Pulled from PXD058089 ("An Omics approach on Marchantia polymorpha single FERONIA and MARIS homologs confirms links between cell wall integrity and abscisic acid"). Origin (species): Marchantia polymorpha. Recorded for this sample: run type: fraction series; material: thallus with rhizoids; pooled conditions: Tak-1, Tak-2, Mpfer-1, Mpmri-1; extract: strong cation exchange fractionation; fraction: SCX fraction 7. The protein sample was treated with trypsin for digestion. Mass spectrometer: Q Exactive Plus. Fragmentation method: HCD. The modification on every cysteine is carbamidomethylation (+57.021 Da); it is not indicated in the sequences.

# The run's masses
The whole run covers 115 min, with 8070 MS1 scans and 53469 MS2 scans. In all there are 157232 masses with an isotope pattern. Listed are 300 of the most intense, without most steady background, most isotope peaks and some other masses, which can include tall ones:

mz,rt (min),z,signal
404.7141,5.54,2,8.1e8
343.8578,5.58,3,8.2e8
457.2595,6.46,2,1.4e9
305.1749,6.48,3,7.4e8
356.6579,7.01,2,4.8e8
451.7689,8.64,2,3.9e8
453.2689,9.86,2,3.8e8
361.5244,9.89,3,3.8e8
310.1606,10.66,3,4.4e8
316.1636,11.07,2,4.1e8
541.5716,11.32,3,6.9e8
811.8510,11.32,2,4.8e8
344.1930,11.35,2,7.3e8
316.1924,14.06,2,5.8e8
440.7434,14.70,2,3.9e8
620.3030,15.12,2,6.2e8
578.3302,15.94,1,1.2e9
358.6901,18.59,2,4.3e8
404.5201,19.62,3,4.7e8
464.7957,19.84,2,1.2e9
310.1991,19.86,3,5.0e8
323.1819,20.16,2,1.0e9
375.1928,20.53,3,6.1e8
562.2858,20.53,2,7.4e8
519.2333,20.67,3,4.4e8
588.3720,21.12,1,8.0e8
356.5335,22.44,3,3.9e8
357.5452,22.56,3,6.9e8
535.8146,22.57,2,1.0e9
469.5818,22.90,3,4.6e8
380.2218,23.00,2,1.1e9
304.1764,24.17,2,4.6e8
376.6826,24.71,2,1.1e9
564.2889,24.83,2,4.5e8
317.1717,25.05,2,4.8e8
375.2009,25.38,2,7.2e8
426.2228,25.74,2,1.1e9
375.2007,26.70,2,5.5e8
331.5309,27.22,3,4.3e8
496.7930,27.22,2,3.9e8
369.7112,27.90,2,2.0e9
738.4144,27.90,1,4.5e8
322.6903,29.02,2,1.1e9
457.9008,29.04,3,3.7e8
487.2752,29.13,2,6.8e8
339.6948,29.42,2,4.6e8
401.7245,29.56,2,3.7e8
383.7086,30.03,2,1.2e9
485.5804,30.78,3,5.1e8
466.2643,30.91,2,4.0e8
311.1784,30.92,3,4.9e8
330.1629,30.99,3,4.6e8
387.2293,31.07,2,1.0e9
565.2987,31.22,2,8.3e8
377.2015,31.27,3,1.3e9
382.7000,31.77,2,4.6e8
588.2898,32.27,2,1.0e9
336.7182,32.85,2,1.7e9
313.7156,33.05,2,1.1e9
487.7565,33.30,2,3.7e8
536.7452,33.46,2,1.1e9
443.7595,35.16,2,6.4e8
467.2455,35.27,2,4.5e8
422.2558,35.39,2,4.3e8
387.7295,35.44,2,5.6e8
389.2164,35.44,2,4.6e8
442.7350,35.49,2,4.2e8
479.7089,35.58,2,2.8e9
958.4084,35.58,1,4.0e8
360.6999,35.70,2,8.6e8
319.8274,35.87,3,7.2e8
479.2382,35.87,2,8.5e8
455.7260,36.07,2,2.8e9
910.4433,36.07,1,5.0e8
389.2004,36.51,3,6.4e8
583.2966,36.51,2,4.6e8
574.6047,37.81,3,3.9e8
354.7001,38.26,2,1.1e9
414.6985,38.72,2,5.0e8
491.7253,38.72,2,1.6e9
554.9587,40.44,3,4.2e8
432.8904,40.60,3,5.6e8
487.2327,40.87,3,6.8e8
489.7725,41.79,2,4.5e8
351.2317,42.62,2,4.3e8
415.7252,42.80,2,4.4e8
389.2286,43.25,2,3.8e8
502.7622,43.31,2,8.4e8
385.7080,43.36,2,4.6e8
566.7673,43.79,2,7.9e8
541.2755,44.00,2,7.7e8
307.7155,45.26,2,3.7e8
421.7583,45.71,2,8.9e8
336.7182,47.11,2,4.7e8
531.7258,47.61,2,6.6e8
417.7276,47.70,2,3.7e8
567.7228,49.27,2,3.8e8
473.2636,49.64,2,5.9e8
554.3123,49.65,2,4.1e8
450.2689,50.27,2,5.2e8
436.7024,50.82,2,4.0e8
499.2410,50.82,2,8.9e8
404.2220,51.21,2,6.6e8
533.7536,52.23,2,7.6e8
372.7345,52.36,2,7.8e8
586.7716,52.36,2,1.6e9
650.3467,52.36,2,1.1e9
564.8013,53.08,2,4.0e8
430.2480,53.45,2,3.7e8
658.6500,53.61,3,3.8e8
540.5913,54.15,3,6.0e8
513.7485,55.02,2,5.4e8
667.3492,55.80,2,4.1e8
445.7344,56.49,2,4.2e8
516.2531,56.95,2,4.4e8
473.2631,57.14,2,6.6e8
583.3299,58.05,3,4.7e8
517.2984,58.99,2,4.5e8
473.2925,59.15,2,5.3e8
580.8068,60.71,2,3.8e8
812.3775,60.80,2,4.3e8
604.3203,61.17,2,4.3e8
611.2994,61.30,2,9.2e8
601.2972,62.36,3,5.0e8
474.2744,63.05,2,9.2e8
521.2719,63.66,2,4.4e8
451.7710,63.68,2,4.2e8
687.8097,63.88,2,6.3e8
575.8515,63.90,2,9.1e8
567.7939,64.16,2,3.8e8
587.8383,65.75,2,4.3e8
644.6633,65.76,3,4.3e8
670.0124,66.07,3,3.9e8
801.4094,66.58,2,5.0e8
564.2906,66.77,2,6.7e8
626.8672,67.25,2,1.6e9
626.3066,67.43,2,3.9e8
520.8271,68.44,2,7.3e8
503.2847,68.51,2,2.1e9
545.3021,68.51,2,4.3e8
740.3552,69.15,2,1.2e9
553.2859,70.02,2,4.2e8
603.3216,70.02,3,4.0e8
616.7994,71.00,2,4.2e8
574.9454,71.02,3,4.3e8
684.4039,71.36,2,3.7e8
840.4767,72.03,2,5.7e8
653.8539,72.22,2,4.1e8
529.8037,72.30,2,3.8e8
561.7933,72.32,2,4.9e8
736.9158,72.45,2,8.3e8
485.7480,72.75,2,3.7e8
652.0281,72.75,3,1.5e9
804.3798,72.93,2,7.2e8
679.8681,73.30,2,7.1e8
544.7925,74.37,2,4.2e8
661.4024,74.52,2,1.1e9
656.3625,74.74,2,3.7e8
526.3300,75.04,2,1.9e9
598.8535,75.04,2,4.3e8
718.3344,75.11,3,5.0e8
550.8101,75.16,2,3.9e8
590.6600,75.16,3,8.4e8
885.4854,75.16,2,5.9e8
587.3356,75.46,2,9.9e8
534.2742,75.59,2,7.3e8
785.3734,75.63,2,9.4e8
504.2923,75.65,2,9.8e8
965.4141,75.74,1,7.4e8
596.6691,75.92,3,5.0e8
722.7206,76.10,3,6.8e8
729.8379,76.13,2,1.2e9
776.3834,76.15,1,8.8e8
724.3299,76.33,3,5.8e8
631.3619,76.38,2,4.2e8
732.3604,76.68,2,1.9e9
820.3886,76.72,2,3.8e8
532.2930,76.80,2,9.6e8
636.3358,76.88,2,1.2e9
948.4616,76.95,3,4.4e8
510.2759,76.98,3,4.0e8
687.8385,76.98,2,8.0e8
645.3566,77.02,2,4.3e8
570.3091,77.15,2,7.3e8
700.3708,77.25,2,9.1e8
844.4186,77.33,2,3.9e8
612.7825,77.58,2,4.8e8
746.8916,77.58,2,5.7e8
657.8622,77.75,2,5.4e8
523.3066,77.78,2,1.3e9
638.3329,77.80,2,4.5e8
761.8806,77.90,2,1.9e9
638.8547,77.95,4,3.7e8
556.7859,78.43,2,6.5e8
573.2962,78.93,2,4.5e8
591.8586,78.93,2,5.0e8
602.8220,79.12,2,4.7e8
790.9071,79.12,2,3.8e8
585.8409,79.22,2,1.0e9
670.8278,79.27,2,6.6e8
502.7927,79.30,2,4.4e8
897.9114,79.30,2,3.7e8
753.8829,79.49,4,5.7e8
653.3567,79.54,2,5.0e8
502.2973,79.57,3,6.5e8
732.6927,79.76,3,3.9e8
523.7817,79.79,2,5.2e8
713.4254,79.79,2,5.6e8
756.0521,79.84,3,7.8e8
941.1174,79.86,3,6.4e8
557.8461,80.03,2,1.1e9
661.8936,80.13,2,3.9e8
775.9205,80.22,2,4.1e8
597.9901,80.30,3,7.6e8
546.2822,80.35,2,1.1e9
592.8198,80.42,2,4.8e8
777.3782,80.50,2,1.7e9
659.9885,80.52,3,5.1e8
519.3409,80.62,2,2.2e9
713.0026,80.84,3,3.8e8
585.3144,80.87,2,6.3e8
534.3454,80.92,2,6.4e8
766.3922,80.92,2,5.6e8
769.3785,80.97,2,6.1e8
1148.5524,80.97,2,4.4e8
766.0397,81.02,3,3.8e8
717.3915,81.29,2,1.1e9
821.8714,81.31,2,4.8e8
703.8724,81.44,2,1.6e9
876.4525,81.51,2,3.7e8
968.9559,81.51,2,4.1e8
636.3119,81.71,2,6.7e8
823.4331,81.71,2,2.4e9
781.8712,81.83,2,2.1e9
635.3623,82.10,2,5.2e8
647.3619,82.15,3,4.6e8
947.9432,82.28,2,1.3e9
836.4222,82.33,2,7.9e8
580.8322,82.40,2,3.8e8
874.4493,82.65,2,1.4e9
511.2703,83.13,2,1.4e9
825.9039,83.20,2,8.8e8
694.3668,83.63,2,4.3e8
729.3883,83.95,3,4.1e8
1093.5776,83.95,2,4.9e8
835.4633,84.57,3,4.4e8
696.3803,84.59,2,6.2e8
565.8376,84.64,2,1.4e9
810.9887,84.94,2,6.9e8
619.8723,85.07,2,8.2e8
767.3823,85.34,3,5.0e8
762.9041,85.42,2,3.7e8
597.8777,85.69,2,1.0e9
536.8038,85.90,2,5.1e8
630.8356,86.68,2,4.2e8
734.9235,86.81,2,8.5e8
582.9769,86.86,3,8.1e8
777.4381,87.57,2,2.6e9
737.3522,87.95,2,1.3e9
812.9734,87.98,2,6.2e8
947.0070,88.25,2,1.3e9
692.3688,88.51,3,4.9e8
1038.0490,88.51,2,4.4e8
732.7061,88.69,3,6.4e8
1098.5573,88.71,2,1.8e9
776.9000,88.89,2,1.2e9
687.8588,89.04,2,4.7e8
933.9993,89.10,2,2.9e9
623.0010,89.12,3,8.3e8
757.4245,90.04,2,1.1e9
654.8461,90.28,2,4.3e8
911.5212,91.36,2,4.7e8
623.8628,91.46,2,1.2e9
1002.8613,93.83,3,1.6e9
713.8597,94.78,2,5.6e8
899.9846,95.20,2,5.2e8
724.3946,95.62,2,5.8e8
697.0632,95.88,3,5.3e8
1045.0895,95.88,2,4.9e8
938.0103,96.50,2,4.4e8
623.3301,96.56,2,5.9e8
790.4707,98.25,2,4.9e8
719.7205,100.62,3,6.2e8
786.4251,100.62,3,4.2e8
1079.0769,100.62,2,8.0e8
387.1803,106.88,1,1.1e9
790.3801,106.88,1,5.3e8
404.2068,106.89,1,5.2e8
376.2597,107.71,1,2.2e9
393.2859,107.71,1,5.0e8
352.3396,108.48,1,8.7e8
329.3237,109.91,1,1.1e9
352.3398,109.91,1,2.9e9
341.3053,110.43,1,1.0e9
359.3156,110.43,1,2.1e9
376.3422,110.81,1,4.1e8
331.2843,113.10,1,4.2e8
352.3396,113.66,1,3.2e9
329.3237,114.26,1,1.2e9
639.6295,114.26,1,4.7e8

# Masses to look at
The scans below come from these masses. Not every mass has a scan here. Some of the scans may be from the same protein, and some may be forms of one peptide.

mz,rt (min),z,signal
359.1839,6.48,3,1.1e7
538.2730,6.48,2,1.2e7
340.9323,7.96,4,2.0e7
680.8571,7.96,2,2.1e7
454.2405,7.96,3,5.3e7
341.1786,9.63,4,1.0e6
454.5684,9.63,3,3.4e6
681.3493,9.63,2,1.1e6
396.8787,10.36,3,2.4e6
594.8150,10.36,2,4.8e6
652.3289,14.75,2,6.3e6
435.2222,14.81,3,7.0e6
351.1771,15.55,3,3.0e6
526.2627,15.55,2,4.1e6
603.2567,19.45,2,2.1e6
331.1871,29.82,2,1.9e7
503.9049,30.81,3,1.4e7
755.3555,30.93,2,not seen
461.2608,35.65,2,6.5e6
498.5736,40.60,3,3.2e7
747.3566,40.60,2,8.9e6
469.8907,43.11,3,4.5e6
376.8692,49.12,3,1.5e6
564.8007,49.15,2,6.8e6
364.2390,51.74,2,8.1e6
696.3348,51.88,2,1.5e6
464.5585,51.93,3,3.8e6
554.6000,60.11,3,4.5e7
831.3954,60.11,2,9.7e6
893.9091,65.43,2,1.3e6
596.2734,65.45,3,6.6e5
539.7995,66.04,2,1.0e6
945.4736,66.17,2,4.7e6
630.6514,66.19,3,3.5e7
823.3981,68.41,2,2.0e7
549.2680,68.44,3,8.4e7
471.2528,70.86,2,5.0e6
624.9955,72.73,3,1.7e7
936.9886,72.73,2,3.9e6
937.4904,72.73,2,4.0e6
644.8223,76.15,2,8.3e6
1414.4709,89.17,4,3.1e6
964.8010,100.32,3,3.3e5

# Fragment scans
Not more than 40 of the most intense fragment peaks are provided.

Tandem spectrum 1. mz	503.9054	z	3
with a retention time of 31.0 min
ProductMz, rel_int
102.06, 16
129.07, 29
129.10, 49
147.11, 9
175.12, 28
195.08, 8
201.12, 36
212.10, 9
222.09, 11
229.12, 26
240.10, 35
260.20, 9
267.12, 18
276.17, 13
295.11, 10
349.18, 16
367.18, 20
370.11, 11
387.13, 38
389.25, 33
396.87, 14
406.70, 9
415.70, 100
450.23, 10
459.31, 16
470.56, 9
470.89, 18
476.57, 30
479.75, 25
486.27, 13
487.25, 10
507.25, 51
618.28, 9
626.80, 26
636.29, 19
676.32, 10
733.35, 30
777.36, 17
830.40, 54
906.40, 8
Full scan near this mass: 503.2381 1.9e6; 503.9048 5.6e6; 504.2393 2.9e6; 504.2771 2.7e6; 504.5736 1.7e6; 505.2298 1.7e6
Fragment matches: 102.06 is a1; 175.12 is y1; 240.10 is b2-H2O; 267.12 is internal-M[Oxidation]F-CO; 276.17 is internal-FK; 295.11 is internal-M[Oxidation]F; 349.18 is y3; 367.18 is y7++; 387.13 is b3-H2O; 406.70 is y8-H2O++; 415.70 is y8++; 450.23 is y4; 479.75 is y9++; 507.25 is y5; 618.28 is y6-H2O; 626.80 is y11++; 636.29 is y6; 733.35 is y7; 777.36 is b6; 830.40 is y8
Ranked matches:
- EQM[Oxidation]FKPPEGTSSR - 99%

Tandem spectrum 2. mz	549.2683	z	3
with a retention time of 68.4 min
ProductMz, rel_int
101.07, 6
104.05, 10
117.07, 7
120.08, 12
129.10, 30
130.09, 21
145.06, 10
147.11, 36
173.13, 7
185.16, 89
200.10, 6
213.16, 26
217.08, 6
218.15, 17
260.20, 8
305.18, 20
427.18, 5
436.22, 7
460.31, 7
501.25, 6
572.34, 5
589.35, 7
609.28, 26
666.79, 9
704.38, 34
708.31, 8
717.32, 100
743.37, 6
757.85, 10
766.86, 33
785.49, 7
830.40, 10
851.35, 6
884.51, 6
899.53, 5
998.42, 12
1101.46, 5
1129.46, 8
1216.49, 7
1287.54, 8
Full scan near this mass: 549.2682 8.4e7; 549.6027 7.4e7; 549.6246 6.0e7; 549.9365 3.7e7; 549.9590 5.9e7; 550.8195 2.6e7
Fragment matches: 104.05 is imm. M; 120.08 is imm. F; 129.10 is y1-H2O; 130.09 is y1-NH3; 147.11 is y1; 185.16 is a2; 213.16 is b2; 217.08 is internal-TD; 218.15 is y2; 305.18 is y3; 436.22 is y4; 501.25 is y8++; 609.28 is y10++; 666.79 is y11++; 708.31 is y12-H2O++; 717.32 is y12++; 757.85 is y13-H2O++; 766.86 is y13++
Ranked matches:
- IVTDTDRDFFMSAK - 99%
Another precursor seems to contribute: SGQNKLDSIDESLLK [z=3] - 145.06 is b2; 260.20 is y2; 460.31 is y4; 589.35 is y5; 704.38 is y6; 743.37 is b7; 830.40 is b8

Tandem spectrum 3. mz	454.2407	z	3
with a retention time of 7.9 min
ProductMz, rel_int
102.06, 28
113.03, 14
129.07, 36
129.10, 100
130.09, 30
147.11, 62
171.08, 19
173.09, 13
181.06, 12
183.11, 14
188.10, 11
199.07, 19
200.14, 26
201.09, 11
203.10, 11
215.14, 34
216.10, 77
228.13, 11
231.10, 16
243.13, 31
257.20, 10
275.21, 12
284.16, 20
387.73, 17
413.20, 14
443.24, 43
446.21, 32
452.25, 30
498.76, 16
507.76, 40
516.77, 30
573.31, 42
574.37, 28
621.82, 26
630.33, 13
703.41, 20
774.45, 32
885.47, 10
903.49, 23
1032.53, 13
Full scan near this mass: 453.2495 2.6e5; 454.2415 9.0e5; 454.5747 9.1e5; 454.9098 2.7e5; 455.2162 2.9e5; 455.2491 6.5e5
Fragment matches: 102.06 is imm. E; 129.10 is y1-H2O; 130.09 is y1-NH3; 147.11 is y1; 173.09 is internal-EA-CO; 188.10 is a2; 199.07 is b2-NH3; 200.14 is internal-NL-CO; 201.09 is internal-EA; 215.14 is internal-LE-CO; 216.10 is b2; 228.13 is internal-NL; 243.13 is internal-LE; 257.20 is y2-H2O; 275.21 is y2; 387.73 is y7++; 443.24 is y8-H2O++; 452.25 is y8++; 507.76 is y9-H2O++; 516.77 is y9++; 573.31 is y10++; 621.82 is y11-NH3++; 630.33 is y11++; 703.41 is y6; 774.45 is y7; 885.47 is y8-H2O; 903.49 is y8; 1032.53 is y9
Ranked matches:
- TNLEEAEGNKKK - 99%

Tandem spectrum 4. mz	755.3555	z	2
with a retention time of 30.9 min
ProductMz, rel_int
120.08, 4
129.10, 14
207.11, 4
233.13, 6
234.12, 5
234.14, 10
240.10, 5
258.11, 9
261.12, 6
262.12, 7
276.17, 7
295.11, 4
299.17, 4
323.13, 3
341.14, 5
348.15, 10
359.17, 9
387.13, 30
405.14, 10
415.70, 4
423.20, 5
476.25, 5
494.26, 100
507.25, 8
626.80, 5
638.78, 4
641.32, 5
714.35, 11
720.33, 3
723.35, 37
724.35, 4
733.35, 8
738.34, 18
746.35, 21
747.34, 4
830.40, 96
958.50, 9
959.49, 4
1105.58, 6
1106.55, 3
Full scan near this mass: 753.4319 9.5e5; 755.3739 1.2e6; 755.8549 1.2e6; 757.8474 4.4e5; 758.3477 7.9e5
Same neutral mass as scan 1, at another charge and at about the same time. Shared peaks include that scan's y5, y7, y8, y8++ and y11++.
Fragment matches: 120.08 is imm. F; 240.10 is b2-H2O; 258.11 is b2; 276.17 is internal-FK; 295.11 is internal-M[Oxidation]F; 341.14 is b3-CH4SO; 387.13 is b3-H2O; 405.14 is b3; 415.70 is y8++; 423.20 is internal-M[Oxidation]FK; 507.25 is y5; 626.80 is y11++; 723.35 is precursor-CH4SO++; 733.35 is y7; 746.35 is precursor-H2O++; 830.40 is y8; 958.50 is y9
Ranked matches:
- EQM[Oxidation]FKPPEGTSSR - 99%

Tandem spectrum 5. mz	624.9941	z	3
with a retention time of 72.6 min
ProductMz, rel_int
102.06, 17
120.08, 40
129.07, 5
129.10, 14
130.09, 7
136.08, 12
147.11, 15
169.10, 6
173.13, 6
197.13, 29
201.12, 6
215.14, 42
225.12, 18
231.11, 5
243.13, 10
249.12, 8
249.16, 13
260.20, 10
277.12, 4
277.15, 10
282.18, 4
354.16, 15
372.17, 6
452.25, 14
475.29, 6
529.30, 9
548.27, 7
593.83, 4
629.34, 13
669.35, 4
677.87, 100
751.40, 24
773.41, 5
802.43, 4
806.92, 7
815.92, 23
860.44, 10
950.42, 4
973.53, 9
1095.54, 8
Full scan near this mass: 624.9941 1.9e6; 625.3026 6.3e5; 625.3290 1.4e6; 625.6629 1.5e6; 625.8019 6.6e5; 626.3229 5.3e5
Fragment matches: 102.06 is a1; 120.08 is imm. F; 129.10 is y1-H2O; 130.09 is y1-NH3; 147.11 is y1; 169.10 is internal-PA; 215.14 is a2; 225.12 is b2-H2O; 243.13 is b2; 249.12 is internal-EF-CO; 260.20 is y2; 277.12 is internal-EF; 354.16 is b3-H2O; 372.17 is b3; 475.29 is y4; 529.30 is y9++; 593.83 is y10++; 629.34 is y11++; 669.35 is y12-NH3++; 677.87 is y12++; 751.40 is y13++; 802.43 is y7; 806.92 is y14-H2O++; 815.92 is y14++
Ranked matches:
- EIEFPAEVRPTESQLK - 99%

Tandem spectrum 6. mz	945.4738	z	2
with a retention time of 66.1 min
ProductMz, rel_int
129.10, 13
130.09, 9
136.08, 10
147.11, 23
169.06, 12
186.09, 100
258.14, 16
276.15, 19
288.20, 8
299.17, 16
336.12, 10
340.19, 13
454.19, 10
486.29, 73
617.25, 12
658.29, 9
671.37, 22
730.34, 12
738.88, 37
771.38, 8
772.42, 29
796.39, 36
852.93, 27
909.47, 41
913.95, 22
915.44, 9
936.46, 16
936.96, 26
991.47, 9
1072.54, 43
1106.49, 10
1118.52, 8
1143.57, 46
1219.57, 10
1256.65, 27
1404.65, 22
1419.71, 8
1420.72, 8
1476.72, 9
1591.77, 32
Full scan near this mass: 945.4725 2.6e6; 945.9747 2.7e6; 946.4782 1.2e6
Fragment matches: 129.10 is y1-H2O; 130.09 is y1-NH3; 136.08 is imm. Y; 147.11 is y1; 169.06 is b2-NH3; 186.09 is b2; 258.14 is y2-H2O; 276.15 is y2; 299.17 is b3; 336.12 is internal-N[Deamidated]GY; 340.19 is internal-PLE; 454.19 is b5-NH3; 486.29 is y4; 617.25 is b6-NH3; 671.37 is y6; 730.34 is b7-NH3; 738.88 is y13++; 772.42 is y7; 796.39 is y14++; 852.93 is y15++; 909.47 is y8; 936.46 is precursor-H2O++; 936.96 is precursor-NH3++; 1072.54 is y9; 1118.52 is b10; 1143.57 is y10; 1219.57 is b11; 1256.65 is y11; 1404.65 is b13; 1419.71 is y12; 1420.72 is y12 13C; 1591.77 is y14
Ranked matches:
- ANLN[Deamidated]GYLAYHTGQPLEK - 99%

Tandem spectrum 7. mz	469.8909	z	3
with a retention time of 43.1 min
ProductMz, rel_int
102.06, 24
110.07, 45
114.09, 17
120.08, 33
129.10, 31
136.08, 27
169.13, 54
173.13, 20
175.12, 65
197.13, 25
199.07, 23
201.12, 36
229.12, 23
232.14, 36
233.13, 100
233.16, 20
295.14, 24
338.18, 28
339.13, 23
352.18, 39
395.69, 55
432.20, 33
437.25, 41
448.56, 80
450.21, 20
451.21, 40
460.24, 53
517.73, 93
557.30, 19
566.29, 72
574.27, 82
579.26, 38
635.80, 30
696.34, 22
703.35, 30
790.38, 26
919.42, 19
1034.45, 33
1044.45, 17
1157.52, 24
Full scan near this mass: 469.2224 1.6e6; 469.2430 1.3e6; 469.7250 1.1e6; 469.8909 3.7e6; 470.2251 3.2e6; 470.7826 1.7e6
Fragment matches: 102.06 is imm. E; 110.07 is imm. H; 136.08 is imm. Y; 175.12 is y1; 197.13 is b2-CH4SO; 201.12 is internal-ID-CO; 229.12 is internal-ID; 233.13 is a2; 338.18 is y2; 352.18 is y5++; 395.69 is y6++; 437.25 is y3; 448.56 is precursor-CH4SO+++; 451.21 is y7-H2O++; 517.73 is y8++; 566.29 is y4; 574.27 is y9++; 703.35 is y5; 790.38 is y6; 919.42 is y7; 1034.45 is y8
Ranked matches:
- M[Oxidation]IIDESHEVYR - 99%

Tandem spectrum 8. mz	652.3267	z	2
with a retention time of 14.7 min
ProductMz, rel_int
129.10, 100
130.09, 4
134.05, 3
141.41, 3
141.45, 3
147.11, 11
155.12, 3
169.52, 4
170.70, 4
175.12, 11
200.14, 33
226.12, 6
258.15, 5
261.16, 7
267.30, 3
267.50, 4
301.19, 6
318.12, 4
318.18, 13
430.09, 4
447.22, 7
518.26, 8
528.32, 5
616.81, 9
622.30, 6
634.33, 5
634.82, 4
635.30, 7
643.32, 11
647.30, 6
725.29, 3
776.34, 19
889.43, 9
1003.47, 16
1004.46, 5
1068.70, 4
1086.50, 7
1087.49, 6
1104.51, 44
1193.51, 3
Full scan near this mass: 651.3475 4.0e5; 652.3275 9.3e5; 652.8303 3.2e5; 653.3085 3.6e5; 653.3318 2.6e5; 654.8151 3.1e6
Fragment matches: 129.10 is y1-H2O; 130.09 is y1-NH3; 147.11 is y1; 200.14 is b2; 261.16 is y2; 301.19 is b3; 318.18 is y3; 447.22 is y4; 518.26 is y5; 528.32 is b5; 616.81 is y11++; 643.32 is precursor-H2O++; 647.30 is y6; 776.34 is y7; 889.43 is y8; 1003.47 is y9; 1086.50 is y10-H2O; 1087.49 is y10-NH3; 1104.51 is y10
Ranked matches:
- AKTNLEEAEGNK - 99%

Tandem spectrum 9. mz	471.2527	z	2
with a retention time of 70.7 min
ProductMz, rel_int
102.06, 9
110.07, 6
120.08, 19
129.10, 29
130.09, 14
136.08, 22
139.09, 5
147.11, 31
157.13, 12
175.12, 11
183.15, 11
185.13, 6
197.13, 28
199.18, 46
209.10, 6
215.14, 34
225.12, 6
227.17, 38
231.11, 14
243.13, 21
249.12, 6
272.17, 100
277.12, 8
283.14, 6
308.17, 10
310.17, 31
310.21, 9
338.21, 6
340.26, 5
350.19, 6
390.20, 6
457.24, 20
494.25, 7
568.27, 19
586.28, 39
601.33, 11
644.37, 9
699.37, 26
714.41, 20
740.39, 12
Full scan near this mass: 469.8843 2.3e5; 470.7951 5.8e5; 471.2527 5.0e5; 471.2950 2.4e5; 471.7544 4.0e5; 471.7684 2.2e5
Fragment matches: 102.06 is a1; 120.08 is imm. F; 129.10 is y1-H2O; 130.09 is y1-NH3; 136.08 is imm. Y; 147.11 is y1; 199.18 is internal-LI-CO; 215.14 is a2; 225.12 is b2-H2O; 227.17 is internal-LI; 243.13 is b2; 249.12 is internal-EF-CO; 277.12 is internal-EF; 310.17 is y2; 338.21 is b3-H2O; 350.19 is y5++; 390.20 is internal-IEF; 457.24 is y3; 568.27 is y4-H2O; 586.28 is y4; 699.37 is y5
Ranked matches:
- ELIEFYK - 98%

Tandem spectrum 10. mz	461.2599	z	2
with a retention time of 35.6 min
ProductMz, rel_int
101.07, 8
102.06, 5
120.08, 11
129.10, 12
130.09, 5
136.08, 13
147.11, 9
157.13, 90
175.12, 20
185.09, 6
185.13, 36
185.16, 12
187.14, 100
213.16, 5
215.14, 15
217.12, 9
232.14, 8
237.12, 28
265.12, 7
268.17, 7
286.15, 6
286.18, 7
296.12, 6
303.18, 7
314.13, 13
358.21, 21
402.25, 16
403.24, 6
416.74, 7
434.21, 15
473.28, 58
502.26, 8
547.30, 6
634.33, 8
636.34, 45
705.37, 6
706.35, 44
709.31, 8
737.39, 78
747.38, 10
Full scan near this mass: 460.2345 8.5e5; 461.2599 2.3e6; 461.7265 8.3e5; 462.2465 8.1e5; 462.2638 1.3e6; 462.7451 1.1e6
Fragment matches: 101.07 is imm. Q; 136.08 is imm. Y; 157.13 is a2; 175.12 is y1; 185.13 is b2; 187.14 is internal-LT-CO; 215.14 is internal-LT; 237.12 is internal-TY-CO; 265.12 is internal-TY; 268.17 is b3-H2O; 286.15 is y2-NH3; 286.18 is b3; 303.18 is y2; 402.25 is y3; 416.74 is y7-H2O++; 473.28 is y4; 502.26 is b5-H2O; 636.34 is y5; 737.39 is y6
Ranked matches:
- ALTYAVQR - 99%

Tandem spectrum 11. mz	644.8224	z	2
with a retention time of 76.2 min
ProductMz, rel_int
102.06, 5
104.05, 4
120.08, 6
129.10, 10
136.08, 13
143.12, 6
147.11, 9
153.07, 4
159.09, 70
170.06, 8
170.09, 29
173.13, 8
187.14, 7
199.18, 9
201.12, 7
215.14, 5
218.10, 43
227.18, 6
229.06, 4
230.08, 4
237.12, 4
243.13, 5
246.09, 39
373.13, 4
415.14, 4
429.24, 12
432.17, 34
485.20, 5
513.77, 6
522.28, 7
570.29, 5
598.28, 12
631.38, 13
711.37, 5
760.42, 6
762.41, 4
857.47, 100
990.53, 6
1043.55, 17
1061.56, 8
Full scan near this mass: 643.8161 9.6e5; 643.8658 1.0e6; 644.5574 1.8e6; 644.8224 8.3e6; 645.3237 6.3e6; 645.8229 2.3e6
Fragment matches: 102.06 is imm. E; 104.05 is imm. M; 129.10 is y1-H2O; 147.11 is y1; 159.09 is imm. W; 199.18 is internal-IL-CO; 218.10 is a2; 227.18 is internal-IL; 229.06 is b2-NH3; 246.09 is b2; 415.14 is b3-NH3; 429.24 is y8++; 432.17 is b3; 485.20 is internal-PESGN; 513.77 is y9-NH3++; 522.28 is y9++; 598.28 is internal-PESGNI; 631.38 is y6; 760.42 is y7; 857.47 is y8; 1043.55 is y9
Ranked matches:
- NMWPESGNILK - 99%

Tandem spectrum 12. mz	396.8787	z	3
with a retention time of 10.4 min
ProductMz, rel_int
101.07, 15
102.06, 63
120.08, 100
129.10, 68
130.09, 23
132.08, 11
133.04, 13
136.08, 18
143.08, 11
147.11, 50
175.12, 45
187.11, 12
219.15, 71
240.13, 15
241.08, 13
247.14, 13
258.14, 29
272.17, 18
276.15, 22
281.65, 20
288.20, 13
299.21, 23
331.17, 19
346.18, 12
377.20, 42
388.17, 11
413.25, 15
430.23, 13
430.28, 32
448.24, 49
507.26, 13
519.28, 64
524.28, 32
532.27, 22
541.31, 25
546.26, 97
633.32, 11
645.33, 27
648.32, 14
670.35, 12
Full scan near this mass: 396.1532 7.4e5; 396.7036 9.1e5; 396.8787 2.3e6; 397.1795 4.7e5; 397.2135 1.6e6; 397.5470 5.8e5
Fragment matches: 101.07 is imm. Q; 102.06 is imm. E; 129.10 is y1-H2O; 130.09 is y1-NH3; 147.11 is y1; 258.14 is y2-H2O; 276.15 is y2; 299.21 is b3; 377.20 is y3; 413.25 is b4; 430.23 is y4-H2O; 448.24 is y4; 519.28 is y5; 524.28 is b5-NH3; 541.31 is b5; 648.32 is y6; 670.35 is b6
Ranked matches:
- KGLNQEAATEK - 99%

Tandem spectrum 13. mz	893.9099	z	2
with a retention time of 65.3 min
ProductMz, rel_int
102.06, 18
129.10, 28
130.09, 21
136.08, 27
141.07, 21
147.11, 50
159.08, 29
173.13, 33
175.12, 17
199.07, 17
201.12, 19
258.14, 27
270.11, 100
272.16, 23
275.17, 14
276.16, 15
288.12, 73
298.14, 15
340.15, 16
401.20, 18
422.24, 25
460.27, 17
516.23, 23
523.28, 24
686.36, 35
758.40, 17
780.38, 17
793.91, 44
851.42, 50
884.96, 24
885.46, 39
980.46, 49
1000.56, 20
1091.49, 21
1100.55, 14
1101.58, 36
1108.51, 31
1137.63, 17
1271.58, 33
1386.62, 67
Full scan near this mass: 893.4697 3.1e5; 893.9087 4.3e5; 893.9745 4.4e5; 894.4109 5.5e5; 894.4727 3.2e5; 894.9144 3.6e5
Fragment matches: 102.06 is imm. E; 129.10 is y1-H2O; 130.09 is y1-NH3; 136.08 is imm. Y; 141.07 is b2-H2O; 147.11 is y1; 159.08 is b2; 258.14 is y2-NH3; 270.11 is b3-H2O; 275.17 is y2; 288.12 is b3; 401.20 is b4; 422.24 is y3; 516.23 is b5; 523.28 is y4; 780.38 is y6; 851.42 is y7; 980.46 is y8; 1091.49 is y9-NH3; 1108.51 is y9; 1271.58 is y10; 1386.62 is y11
Ranked matches:
- ASEIDYQEAQETFQK - 99%

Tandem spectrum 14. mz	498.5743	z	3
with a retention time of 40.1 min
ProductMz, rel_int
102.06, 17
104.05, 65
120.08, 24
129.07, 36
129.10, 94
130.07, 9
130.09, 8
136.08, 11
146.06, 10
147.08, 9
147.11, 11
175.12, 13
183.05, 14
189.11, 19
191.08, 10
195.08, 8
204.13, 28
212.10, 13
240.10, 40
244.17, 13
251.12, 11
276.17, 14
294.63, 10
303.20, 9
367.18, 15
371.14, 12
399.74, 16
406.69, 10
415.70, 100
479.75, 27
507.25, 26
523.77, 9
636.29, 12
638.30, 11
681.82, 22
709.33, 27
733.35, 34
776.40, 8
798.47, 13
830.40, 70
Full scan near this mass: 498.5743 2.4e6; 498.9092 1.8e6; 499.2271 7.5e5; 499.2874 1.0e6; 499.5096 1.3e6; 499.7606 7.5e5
Relative to scan 1, the neutral mass is about 15.99 Da lighter. Recurring here: scan 1's y1, y5, y6, y7, y7++, y8, y8++ and y9++.
Fragment matches: 102.06 is a1; 104.05 is imm. M; 120.08 is imm. F; 175.12 is y1; 240.10 is b2-H2O; 276.17 is internal-FK; 367.18 is y7++; 371.14 is b3-H2O; 406.69 is y8-H2O++; 415.70 is y8++; 479.75 is y9++; 507.25 is y5; 636.29 is y6; 733.35 is y7; 830.40 is y8
Ranked matches:
- EQMFKPPEGTSSR - 99%

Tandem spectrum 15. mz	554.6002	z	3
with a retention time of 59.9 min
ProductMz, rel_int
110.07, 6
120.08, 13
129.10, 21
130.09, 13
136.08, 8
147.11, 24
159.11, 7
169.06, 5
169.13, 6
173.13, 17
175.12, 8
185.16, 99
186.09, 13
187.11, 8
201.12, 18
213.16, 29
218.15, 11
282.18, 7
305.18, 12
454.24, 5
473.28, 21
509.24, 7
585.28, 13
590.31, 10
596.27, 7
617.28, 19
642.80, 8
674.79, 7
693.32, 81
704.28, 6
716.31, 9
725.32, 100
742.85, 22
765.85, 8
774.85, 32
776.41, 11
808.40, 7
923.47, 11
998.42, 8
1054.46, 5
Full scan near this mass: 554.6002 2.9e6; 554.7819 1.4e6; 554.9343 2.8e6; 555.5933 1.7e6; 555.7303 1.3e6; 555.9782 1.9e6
Compared with scan 2, this peptide measures about 16.00 Da heavier. The peaks in common include that scan's b2, y1, y2 and y3. Moved by the same mass, divided by the ion's charge: that scan's y8++ to 509.24, y10++ to 617.28, y11++ to 674.79, y12++ to 725.32, y13++ to 774.85.
Fragment matches: 120.08 is imm. F; 129.10 is y1-H2O; 130.09 is y1-NH3; 147.11 is y1; 185.16 is a2; 201.12 is y2-NH3; 213.16 is b2; 218.15 is y2; 305.18 is y3; 509.24 is y8++; 585.28 is y10-CH4SO++; 617.28 is y10++; 642.80 is y11-CH4SO++; 674.79 is y11++; 693.32 is y12-CH4SO++; 716.31 is y12-H2O++; 725.32 is y12++; 742.85 is y13-CH4SO++; 765.85 is y13-H2O++; 774.85 is y13++
Ranked matches:
- IVTDTDRDFFM[Oxidation]SAK - 99%

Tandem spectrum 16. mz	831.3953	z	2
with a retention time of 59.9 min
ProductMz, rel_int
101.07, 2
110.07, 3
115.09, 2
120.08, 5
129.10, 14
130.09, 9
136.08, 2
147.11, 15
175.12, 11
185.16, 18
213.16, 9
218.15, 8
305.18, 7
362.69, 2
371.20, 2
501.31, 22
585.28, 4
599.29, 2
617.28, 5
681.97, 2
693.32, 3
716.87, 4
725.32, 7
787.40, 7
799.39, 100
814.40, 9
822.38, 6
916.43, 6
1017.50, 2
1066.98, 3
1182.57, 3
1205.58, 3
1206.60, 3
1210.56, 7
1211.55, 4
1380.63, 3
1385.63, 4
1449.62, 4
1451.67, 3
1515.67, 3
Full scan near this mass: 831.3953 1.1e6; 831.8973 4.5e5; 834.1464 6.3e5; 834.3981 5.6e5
Same neutral mass as scan 15, at another charge and at about the same time. Shared peaks include scan 15's b2, y1, y2, y3, y10++ and y12++.
Fragment matches: 120.08 is imm. F; 129.10 is y1-H2O; 130.09 is y1-NH3; 147.11 is y1; 185.16 is a2; 213.16 is b2; 218.15 is y2; 305.18 is y3; 585.28 is y10-CH4SO++; 599.29 is y5; 617.28 is y10++; 693.32 is y12-CH4SO++; 725.32 is y12++; 799.39 is precursor-CH4SO++; 822.38 is precursor-H2O++; 916.43 is b8; 1017.50 is y8; 1210.56 is b10; 1385.63 is y12-CH4SO; 1449.62 is y12; 1515.67 is b13
Ranked matches:
- IVTDTDRDFFM[Oxidation]SAK - 99%

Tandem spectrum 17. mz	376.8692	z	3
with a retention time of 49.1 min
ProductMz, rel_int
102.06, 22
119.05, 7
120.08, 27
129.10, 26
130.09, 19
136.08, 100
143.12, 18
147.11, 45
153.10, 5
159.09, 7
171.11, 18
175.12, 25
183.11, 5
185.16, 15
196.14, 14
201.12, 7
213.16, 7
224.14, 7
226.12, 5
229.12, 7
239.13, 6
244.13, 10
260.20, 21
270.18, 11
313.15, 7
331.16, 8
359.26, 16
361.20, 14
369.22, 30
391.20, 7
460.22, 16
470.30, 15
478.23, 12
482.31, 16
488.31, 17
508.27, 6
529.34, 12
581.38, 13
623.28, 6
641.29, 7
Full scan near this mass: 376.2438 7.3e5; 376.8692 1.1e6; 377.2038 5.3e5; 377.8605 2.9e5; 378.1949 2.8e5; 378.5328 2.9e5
Fragment matches: 102.06 is imm. E; 120.08 is imm. F; 129.10 is y1-H2O; 130.09 is y1-NH3; 136.08 is imm. Y; 147.11 is y1; 185.16 is internal-VI-CO; 201.12 is internal-EV-CO; 213.16 is internal-VI; 226.12 is b2-H2O; 229.12 is internal-EV; 244.13 is b2; 260.20 is y2; 359.26 is y3; 391.20 is b3; 460.22 is b4-H2O; 470.30 is y4-H2O; 478.23 is b4; 488.31 is y4; 623.28 is b5-H2O; 641.29 is b5
Ranked matches:
- KDFSYEVIK - 99%

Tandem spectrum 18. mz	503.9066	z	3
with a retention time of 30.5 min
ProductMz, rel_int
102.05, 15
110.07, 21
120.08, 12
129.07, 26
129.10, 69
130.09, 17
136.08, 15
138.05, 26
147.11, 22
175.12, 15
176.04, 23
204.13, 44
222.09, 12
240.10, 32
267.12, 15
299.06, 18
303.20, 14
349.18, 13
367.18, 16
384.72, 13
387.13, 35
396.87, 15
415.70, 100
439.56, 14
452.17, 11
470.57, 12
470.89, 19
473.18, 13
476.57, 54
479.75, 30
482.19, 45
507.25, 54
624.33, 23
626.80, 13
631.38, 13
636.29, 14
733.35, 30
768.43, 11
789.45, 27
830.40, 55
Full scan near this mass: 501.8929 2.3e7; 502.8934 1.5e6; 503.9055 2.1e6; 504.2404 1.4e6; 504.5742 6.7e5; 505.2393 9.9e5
The same neutral mass as scan 4, in a different charge state and at about the same time. The peaks in common include that scan's y5, y7, y8, y8++ and y11++.
Fragment matches: 102.05 is a1; 120.08 is imm. F; 175.12 is y1; 240.10 is b2-H2O; 349.18 is y3; 367.18 is y7++; 387.13 is b3-H2O; 415.70 is y8++; 479.75 is y9++; 507.25 is y5; 626.80 is y11++; 636.29 is y6; 733.35 is y7; 830.40 is y8
Ranked matches:
- EQM[Oxidation]FKPPEGTSSR - 99%

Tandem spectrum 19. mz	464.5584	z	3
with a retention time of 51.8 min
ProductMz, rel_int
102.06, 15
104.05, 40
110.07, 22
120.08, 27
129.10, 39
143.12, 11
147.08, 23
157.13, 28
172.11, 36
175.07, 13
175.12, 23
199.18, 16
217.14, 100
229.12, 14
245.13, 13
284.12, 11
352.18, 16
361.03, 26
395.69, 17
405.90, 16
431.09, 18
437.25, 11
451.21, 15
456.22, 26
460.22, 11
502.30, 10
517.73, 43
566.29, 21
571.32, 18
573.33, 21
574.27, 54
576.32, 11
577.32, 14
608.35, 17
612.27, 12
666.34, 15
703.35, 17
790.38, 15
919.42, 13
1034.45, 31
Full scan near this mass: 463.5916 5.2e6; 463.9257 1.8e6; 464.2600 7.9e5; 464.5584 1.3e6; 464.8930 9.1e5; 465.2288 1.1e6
Against scan 7, this peptide measures about 16.00 Da lighter. The peaks in common include that scan's y5, y5++, y6, y6++, y7, y8, y8++ and y9++.
Fragment matches: 102.06 is imm. E; 104.05 is imm. M; 110.07 is imm. H; 175.12 is y1; 217.14 is a2; 229.12 is internal-ID; 245.13 is b2; 352.18 is y5++; 395.69 is y6++; 437.25 is y3; 451.21 is y7-H2O++; 460.22 is y7++; 517.73 is y8++; 566.29 is y4; 574.27 is y9++; 703.35 is y5; 790.38 is y6; 919.42 is y7; 1034.45 is y8
Ranked matches:
- MIIDESHEVYR - 99%

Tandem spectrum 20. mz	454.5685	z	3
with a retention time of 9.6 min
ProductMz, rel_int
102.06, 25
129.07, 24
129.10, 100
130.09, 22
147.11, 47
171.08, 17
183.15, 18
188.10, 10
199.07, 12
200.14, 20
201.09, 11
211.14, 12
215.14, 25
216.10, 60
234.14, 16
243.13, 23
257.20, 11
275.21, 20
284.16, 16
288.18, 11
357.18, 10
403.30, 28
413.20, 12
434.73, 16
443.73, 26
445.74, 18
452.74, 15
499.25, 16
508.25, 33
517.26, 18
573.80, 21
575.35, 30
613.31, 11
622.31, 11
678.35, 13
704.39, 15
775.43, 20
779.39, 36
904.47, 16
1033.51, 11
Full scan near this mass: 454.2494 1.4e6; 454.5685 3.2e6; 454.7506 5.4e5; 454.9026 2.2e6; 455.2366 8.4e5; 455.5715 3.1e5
Compared with scan 3, this peptide measures about 0.98 Da heavier. Recurring here: that scan's b2, y1 and y2. Shifted by that mass, divided by the ion's charge: that scan's y6 to 704.39, y7 to 775.43, y8 to 904.47, y8++ to 452.74, y9 to 1033.51.
Fragment matches: 102.06 is imm. E; 129.10 is y1-H2O; 130.09 is y1-NH3; 147.11 is y1; 188.10 is a2; 199.07 is b2-NH3; 201.09 is internal-EA; 215.14 is internal-LE-CO; 216.10 is b2; 243.13 is internal-LE; 257.20 is y2-H2O; 275.21 is y2; 288.18 is y5++; 357.18 is internal-NLE; 403.30 is y3; 443.73 is y8-H2O++; 452.74 is y8++; 508.25 is y9-H2O++; 517.26 is y9++; 573.80 is y10++; 575.35 is y5; 622.31 is y11-NH3++; 704.39 is y6; 775.43 is y7; 904.47 is y8; 1033.51 is y9
Ranked matches:
- TNLEEAEGN[Deamidated]KKK - 98%

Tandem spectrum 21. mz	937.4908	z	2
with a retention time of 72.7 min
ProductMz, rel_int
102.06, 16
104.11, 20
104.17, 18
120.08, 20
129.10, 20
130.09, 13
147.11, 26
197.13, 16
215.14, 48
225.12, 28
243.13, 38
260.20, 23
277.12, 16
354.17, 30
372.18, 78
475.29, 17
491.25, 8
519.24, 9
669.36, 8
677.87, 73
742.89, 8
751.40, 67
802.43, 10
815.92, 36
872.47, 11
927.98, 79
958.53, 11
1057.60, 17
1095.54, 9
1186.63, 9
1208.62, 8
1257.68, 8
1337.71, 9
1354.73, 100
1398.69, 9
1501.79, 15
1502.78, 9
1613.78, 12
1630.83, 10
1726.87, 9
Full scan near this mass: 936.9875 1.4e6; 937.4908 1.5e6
Fragment matches: 102.06 is a1; 120.08 is imm. F; 129.10 is y1-H2O; 130.09 is y1-NH3; 147.11 is y1; 215.14 is a2; 225.12 is b2-H2O; 243.13 is b2; 260.20 is y2; 277.12 is internal-EF; 354.17 is b3-H2O; 372.18 is b3; 475.29 is y4; 491.25 is a4; 519.24 is b4; 669.36 is y12-NH3++; 677.87 is y12++; 742.89 is y13-NH3++; 751.40 is y13++; 802.43 is y7; 815.92 is y14++; 872.47 is y15++; 927.98 is precursor-H2O++; 958.53 is y8; 1057.60 is y9; 1186.63 is y10; 1257.68 is y11; 1337.71 is y12-NH3; 1354.73 is y12; 1398.69 is b12; 1501.79 is y13; 1613.78 is b14; 1630.83 is y14; 1726.87 is b15
Ranked matches:
- EIEFPAEVRPTESQLK isolated at M+1 - 99%

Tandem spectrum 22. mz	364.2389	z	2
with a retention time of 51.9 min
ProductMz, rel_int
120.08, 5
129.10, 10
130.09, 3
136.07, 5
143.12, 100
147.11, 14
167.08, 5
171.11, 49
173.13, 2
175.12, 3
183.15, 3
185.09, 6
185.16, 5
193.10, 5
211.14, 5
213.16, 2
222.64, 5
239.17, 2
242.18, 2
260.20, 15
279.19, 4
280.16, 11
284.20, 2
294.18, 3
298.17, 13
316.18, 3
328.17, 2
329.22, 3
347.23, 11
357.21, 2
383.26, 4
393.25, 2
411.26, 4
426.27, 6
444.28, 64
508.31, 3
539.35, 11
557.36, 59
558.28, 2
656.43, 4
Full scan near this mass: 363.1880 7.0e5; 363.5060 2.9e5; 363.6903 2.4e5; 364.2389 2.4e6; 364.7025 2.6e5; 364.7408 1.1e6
Fragment matches: 129.10 is y1-H2O; 130.09 is y1-NH3; 143.12 is a2; 147.11 is y1; 167.08 is internal-PS-H2O; 171.11 is b2; 183.15 is internal-LP-CO; 185.09 is internal-PS; 185.16 is internal-VL-CO; 211.14 is internal-LP; 213.16 is internal-VL; 222.64 is y4++; 242.18 is y2-H2O; 260.20 is y2; 279.19 is y5++; 280.16 is internal-LPS-H2O; 284.20 is b3; 298.17 is internal-LPS; 329.22 is y3-H2O; 347.23 is y3; 411.26 is internal-LPSL; 426.27 is y4-H2O; 444.28 is y4; 539.35 is y5-H2O; 557.36 is y5; 656.43 is y6
Ranked matches:
- AVLPSLK - 95%

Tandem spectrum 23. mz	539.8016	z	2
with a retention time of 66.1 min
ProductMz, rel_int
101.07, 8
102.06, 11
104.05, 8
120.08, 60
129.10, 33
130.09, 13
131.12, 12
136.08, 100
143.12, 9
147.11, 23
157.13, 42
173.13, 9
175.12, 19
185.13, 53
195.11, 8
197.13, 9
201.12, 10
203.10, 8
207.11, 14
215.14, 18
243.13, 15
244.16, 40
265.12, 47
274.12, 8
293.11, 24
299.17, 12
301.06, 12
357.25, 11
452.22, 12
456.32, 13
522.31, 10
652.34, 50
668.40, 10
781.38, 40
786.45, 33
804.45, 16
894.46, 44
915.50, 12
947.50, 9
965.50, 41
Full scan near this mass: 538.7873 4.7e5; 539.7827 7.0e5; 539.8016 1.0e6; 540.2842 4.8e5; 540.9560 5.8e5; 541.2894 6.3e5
Fragment matches: 102.06 is imm. E; 136.08 is imm. Y; 157.13 is a2; 173.13 is internal-SI-CO; 175.12 is y1; 185.13 is b2; 201.12 is internal-SI; 215.14 is internal-LE-CO; 243.13 is internal-LE; 452.22 is y3; 652.34 is y5; 781.38 is y6; 894.46 is y7; 947.50 is y8-H2O; 965.50 is y8
Ranked matches:
- IALESIYNR - 90%

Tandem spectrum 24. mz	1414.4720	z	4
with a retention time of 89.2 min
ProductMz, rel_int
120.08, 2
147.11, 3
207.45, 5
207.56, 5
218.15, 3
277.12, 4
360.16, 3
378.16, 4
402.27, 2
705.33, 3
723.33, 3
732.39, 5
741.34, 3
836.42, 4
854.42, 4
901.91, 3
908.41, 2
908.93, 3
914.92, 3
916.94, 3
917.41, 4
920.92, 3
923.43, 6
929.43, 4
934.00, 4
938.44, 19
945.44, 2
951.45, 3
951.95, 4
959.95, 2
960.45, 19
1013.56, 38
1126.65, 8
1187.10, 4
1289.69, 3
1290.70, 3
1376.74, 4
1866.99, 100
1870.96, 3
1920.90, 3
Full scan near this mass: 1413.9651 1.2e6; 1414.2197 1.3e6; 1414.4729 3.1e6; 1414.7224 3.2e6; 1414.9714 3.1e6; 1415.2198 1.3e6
Fragment matches: none made
Ranked matches: no confident match

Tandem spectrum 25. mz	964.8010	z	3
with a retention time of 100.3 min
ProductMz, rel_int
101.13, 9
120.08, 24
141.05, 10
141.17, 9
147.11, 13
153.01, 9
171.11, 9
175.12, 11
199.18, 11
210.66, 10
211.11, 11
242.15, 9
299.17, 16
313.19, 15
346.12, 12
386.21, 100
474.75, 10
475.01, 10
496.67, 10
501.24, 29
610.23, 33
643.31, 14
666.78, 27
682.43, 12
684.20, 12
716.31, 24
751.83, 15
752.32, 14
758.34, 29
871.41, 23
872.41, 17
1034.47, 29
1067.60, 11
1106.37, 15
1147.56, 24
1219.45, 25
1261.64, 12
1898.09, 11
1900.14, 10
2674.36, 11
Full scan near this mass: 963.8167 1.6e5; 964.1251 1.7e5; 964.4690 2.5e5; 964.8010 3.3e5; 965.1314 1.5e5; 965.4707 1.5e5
Fragment matches: 171.11 is internal-AV; 175.12 is y1; 242.15 is internal-QL; 299.17 is internal-ANL; 313.19 is internal-AQL; 346.12 is b4; 386.21 is y3; 501.24 is y4; 643.31 is y6; 758.34 is y7; 871.41 is y8; 1034.47 is y9; 1106.37 is b11; 1147.56 is y10; 1219.45 is b12
Ranked matches:
- CGGAVDDDMANLIVAQLLYLDAADPNR isolated at M+2 - 90%

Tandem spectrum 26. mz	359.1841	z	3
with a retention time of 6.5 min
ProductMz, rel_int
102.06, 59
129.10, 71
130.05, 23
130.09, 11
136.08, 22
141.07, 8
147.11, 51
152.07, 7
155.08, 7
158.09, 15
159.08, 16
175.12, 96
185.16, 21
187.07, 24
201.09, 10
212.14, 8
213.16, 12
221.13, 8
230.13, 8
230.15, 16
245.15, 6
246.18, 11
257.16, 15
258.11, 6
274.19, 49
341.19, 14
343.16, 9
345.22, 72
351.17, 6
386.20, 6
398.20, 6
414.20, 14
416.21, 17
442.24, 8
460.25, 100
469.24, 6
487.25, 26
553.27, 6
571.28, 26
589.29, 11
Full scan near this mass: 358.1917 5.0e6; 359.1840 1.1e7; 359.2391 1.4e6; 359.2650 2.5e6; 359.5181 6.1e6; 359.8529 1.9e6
Fragment matches: 102.06 is imm. E; 158.09 is y1-NH3; 159.08 is internal-GE-CO; 175.12 is y1; 187.07 is internal-GE; 201.09 is internal-EA; 212.14 is b2-H2O; 230.15 is b2; 257.16 is y2-NH3; 258.11 is internal-GEA; 274.19 is y2; 345.22 is y3; 386.20 is internal-KGEA; 398.20 is b4-H2O; 416.21 is b4; 442.24 is y4-H2O; 460.25 is y4; 469.24 is b5-H2O; 487.25 is b5; 571.28 is y5-H2O; 589.29 is y5
Ranked matches:
- TKGEAEDAVR - 99%

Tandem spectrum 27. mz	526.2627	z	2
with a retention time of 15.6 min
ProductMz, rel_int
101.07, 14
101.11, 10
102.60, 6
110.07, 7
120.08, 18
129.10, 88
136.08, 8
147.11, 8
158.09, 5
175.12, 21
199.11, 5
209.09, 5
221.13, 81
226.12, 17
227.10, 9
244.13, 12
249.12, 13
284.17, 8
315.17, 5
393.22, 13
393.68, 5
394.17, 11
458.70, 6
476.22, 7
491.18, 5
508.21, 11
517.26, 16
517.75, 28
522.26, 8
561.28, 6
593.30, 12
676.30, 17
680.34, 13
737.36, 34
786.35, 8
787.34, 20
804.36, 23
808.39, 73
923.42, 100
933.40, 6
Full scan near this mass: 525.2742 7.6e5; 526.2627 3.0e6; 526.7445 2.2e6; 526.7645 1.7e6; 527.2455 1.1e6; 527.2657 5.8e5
Fragment matches: 101.11 is a1; 120.08 is imm. F; 158.09 is y1-NH3; 175.12 is y1; 226.12 is b2-H2O; 227.10 is b2-NH3; 244.13 is b2; 315.17 is b3; 393.22 is y3; 517.26 is precursor-H2O++; 517.75 is precursor-NH3++; 522.26 is y4; 593.30 is y5; 680.34 is y6; 737.36 is y7; 808.39 is y8; 923.42 is y9
Ranked matches:
- KDAGSAEAFR - 99%

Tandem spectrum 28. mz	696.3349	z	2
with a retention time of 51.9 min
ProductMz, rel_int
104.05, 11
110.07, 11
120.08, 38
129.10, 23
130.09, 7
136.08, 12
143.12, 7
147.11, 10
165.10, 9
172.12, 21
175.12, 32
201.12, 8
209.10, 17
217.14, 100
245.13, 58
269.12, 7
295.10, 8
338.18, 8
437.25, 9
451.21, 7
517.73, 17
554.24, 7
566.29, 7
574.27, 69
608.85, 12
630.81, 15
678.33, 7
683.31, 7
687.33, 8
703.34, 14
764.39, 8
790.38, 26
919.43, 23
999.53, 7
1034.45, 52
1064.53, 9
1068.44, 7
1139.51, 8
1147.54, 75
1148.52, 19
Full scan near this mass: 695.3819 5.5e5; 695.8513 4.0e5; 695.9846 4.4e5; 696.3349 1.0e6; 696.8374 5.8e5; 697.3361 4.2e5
The same neutral mass as scan 19, at another charge and at about the same time. The peaks in common include that scan's y3, y4, y5, y6, y7, y8, y8++ and y9++.
Fragment matches: 104.05 is imm. M; 110.07 is imm. H; 136.08 is imm. Y; 175.12 is y1; 217.14 is a2; 245.13 is b2; 338.18 is y2; 437.25 is y3; 451.21 is y7-H2O++; 517.73 is y8++; 566.29 is y4; 574.27 is y9++; 630.81 is y10++; 687.33 is precursor-H2O++; 703.34 is y5; 790.38 is y6; 919.43 is y7; 1034.45 is y8; 1147.54 is y9
Ranked matches:
- MIIDESHEVYR - 99%

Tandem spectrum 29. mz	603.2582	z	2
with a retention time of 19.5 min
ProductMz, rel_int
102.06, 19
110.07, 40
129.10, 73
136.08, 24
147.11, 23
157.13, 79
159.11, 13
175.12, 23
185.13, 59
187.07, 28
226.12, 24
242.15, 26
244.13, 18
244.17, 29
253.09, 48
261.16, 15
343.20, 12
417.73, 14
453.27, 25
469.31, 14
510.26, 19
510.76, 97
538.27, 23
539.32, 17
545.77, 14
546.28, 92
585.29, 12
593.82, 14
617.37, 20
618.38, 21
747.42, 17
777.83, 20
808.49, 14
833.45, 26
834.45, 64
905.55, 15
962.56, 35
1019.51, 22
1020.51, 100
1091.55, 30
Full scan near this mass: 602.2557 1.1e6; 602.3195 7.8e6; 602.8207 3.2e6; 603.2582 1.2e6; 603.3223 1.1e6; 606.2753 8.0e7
Fragment matches: none made
Ranked matches: no reliable match

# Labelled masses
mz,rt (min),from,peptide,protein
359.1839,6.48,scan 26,TKGEAEDAVR,NAD(P)-binding domain-containing protein (A0AAF6AS26)
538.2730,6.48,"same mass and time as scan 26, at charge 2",TKGEAEDAVR,NAD(P)-binding domain-containing protein (A0AAF6AS26)
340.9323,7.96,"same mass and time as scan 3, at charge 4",TNLEEAEGNKKK,atpE
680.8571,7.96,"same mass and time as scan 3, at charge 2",TNLEEAEGNKKK,atpE
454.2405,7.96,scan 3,TNLEEAEGNKKK,atpE
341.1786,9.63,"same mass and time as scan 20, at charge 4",TNLEEAEGN[Deamidated]KKK,atpE
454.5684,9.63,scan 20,TNLEEAEGN[Deamidated]KKK,atpE
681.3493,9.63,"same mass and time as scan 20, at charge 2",TNLEEAEGN[Deamidated]KKK,atpE
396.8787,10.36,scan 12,KGLNQEAATEK,Uncharacterized protein (A0A176WCL3)
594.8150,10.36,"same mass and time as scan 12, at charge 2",KGLNQEAATEK,Uncharacterized protein (A0A176WCL3)
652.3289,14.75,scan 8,AKTNLEEAEGNK,atpE
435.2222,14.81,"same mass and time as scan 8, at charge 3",AKTNLEEAEGNK,atpE
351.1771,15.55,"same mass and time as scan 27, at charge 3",KDAGSAEAFR,NAD(P)-binding domain-containing protein (A0AAF6AS26)
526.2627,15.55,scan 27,KDAGSAEAFR,NAD(P)-binding domain-containing protein (A0AAF6AS26)
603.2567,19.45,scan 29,unknown,-
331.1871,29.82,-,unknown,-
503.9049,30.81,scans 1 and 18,EQM[Oxidation]FKPPEGTSSR,Malic enzyme (A0AAF6C0Q8)
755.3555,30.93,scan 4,EQM[Oxidation]FKPPEGTSSR,Malic enzyme (A0AAF6C0Q8)
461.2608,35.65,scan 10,ALTYAVQR,Uncharacterized protein (A0A176WCL3)
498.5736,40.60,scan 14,EQMFKPPEGTSSR,Malic enzyme (A0AAF6C0Q8)
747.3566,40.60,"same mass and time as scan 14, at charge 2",EQMFKPPEGTSSR,Malic enzyme (A0AAF6C0Q8)
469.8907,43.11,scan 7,M[Oxidation]IIDESHEVYR,SMP-30/Gluconolactonase/LRE-like region domain-containing protein (A0A176WNF5)
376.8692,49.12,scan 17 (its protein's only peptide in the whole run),KDFSYEVIK,YdbS-like PH domain-containing protein (A0AAF6AUF5) (rests on one peptide)
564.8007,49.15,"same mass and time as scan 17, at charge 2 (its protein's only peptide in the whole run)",KDFSYEVIK,YdbS-like PH domain-containing protein (A0AAF6AUF5) (rests on one peptide)
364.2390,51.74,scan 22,AVLPSLK,NAD(P)-binding domain-containing protein (A0AAF6AS26)
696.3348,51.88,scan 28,MIIDESHEVYR,SMP-30/Gluconolactonase/LRE-like region domain-containing protein (A0A176WNF5)
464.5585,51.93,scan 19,MIIDESHEVYR,SMP-30/Gluconolactonase/LRE-like region domain-containing protein (A0A176WNF5)
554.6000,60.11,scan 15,IVTDTDRDFFM[Oxidation]SAK,ATP-dependent Clp protease proteolytic subunit (A0A176VUW5)
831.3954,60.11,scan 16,IVTDTDRDFFM[Oxidation]SAK,ATP-dependent Clp protease proteolytic subunit (A0A176VUW5)
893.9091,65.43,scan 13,ASEIDYQEAQETFQK,atpE
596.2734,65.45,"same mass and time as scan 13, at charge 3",ASEIDYQEAQETFQK,atpE
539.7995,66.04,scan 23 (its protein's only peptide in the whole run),IALESIYNR,Uncharacterized protein (A0A176VXG7) (rests on one peptide)
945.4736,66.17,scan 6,ANLN[Deamidated]GYLAYHTGQPLEK,ATP-dependent Clp protease proteolytic subunit (A0A176VUW5)
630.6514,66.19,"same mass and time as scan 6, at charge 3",ANLN[Deamidated]GYLAYHTGQPLEK,ATP-dependent Clp protease proteolytic subunit (A0A176VUW5)
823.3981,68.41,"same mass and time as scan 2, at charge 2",IVTDTDRDFFMSAK,ATP-dependent Clp protease proteolytic subunit (A0A176VUW5)
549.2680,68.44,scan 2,IVTDTDRDFFMSAK,ATP-dependent Clp protease proteolytic subunit (A0A176VUW5)
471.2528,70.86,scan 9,ELIEFYK,Uncharacterized protein (A0A176WCL3)
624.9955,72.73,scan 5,EIEFPAEVRPTESQLK,NAD(P)-binding domain-containing protein (A0AAF6AS26)
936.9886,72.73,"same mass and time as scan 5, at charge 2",EIEFPAEVRPTESQLK,NAD(P)-binding domain-containing protein (A0AAF6AS26)
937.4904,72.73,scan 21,EIEFPAEVRPTESQLK isolated at M+1,NAD(P)-binding domain-containing protein (A0AAF6AS26)
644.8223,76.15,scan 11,NMWPESGNILK,SMP-30/Gluconolactonase/LRE-like region domain-containing protein (A0A176WNF5)
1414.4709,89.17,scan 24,unknown,-
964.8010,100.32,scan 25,CGGAVDDDMANLIVAQLLYLDAADPNR isolated at M+2,ATP-dependent Clp protease proteolytic subunit (A0A176VUW5)

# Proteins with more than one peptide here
- Scans 2, 6, 15, 16 and 25: 3 peptides of ATP-dependent Clp protease proteolytic subunit (AXG93_1603s1010, A0A176VUW5). These scans cover residues 125-151 and 241-271 of its 299 residues.
- Scans 3, 8, 13 and 20: 3 peptides of ATP synthase epsilon chain, chloroplastic (atpE, P06285). These scans cover residues 83-111 of its 135 residues.
- Scans 5, 21, 22, 26 and 27: 4 peptides of NAD(P)-binding domain-containing protein (Mp_1g19860, A0AAF6AS26). These scans cover residues 42-57, 95-104, 145-154 and 184-190 of its 234 residues.
- Scans 7, 11, 19 and 28: 2 peptides of SMP-30/Gluconolactonase/LRE-like region domain-containing protein (AXG93_4034s1000, A0A176WNF5). These scans cover residues 1-11 and 270-280 of its 324 residues.
- Scans 9, 10 and 12: 3 peptides of Uncharacterized protein (AXG93_3233s1100, A0A176WCL3). These scans cover residues 24-30, 32-42 and 50-57 of its 150 residues.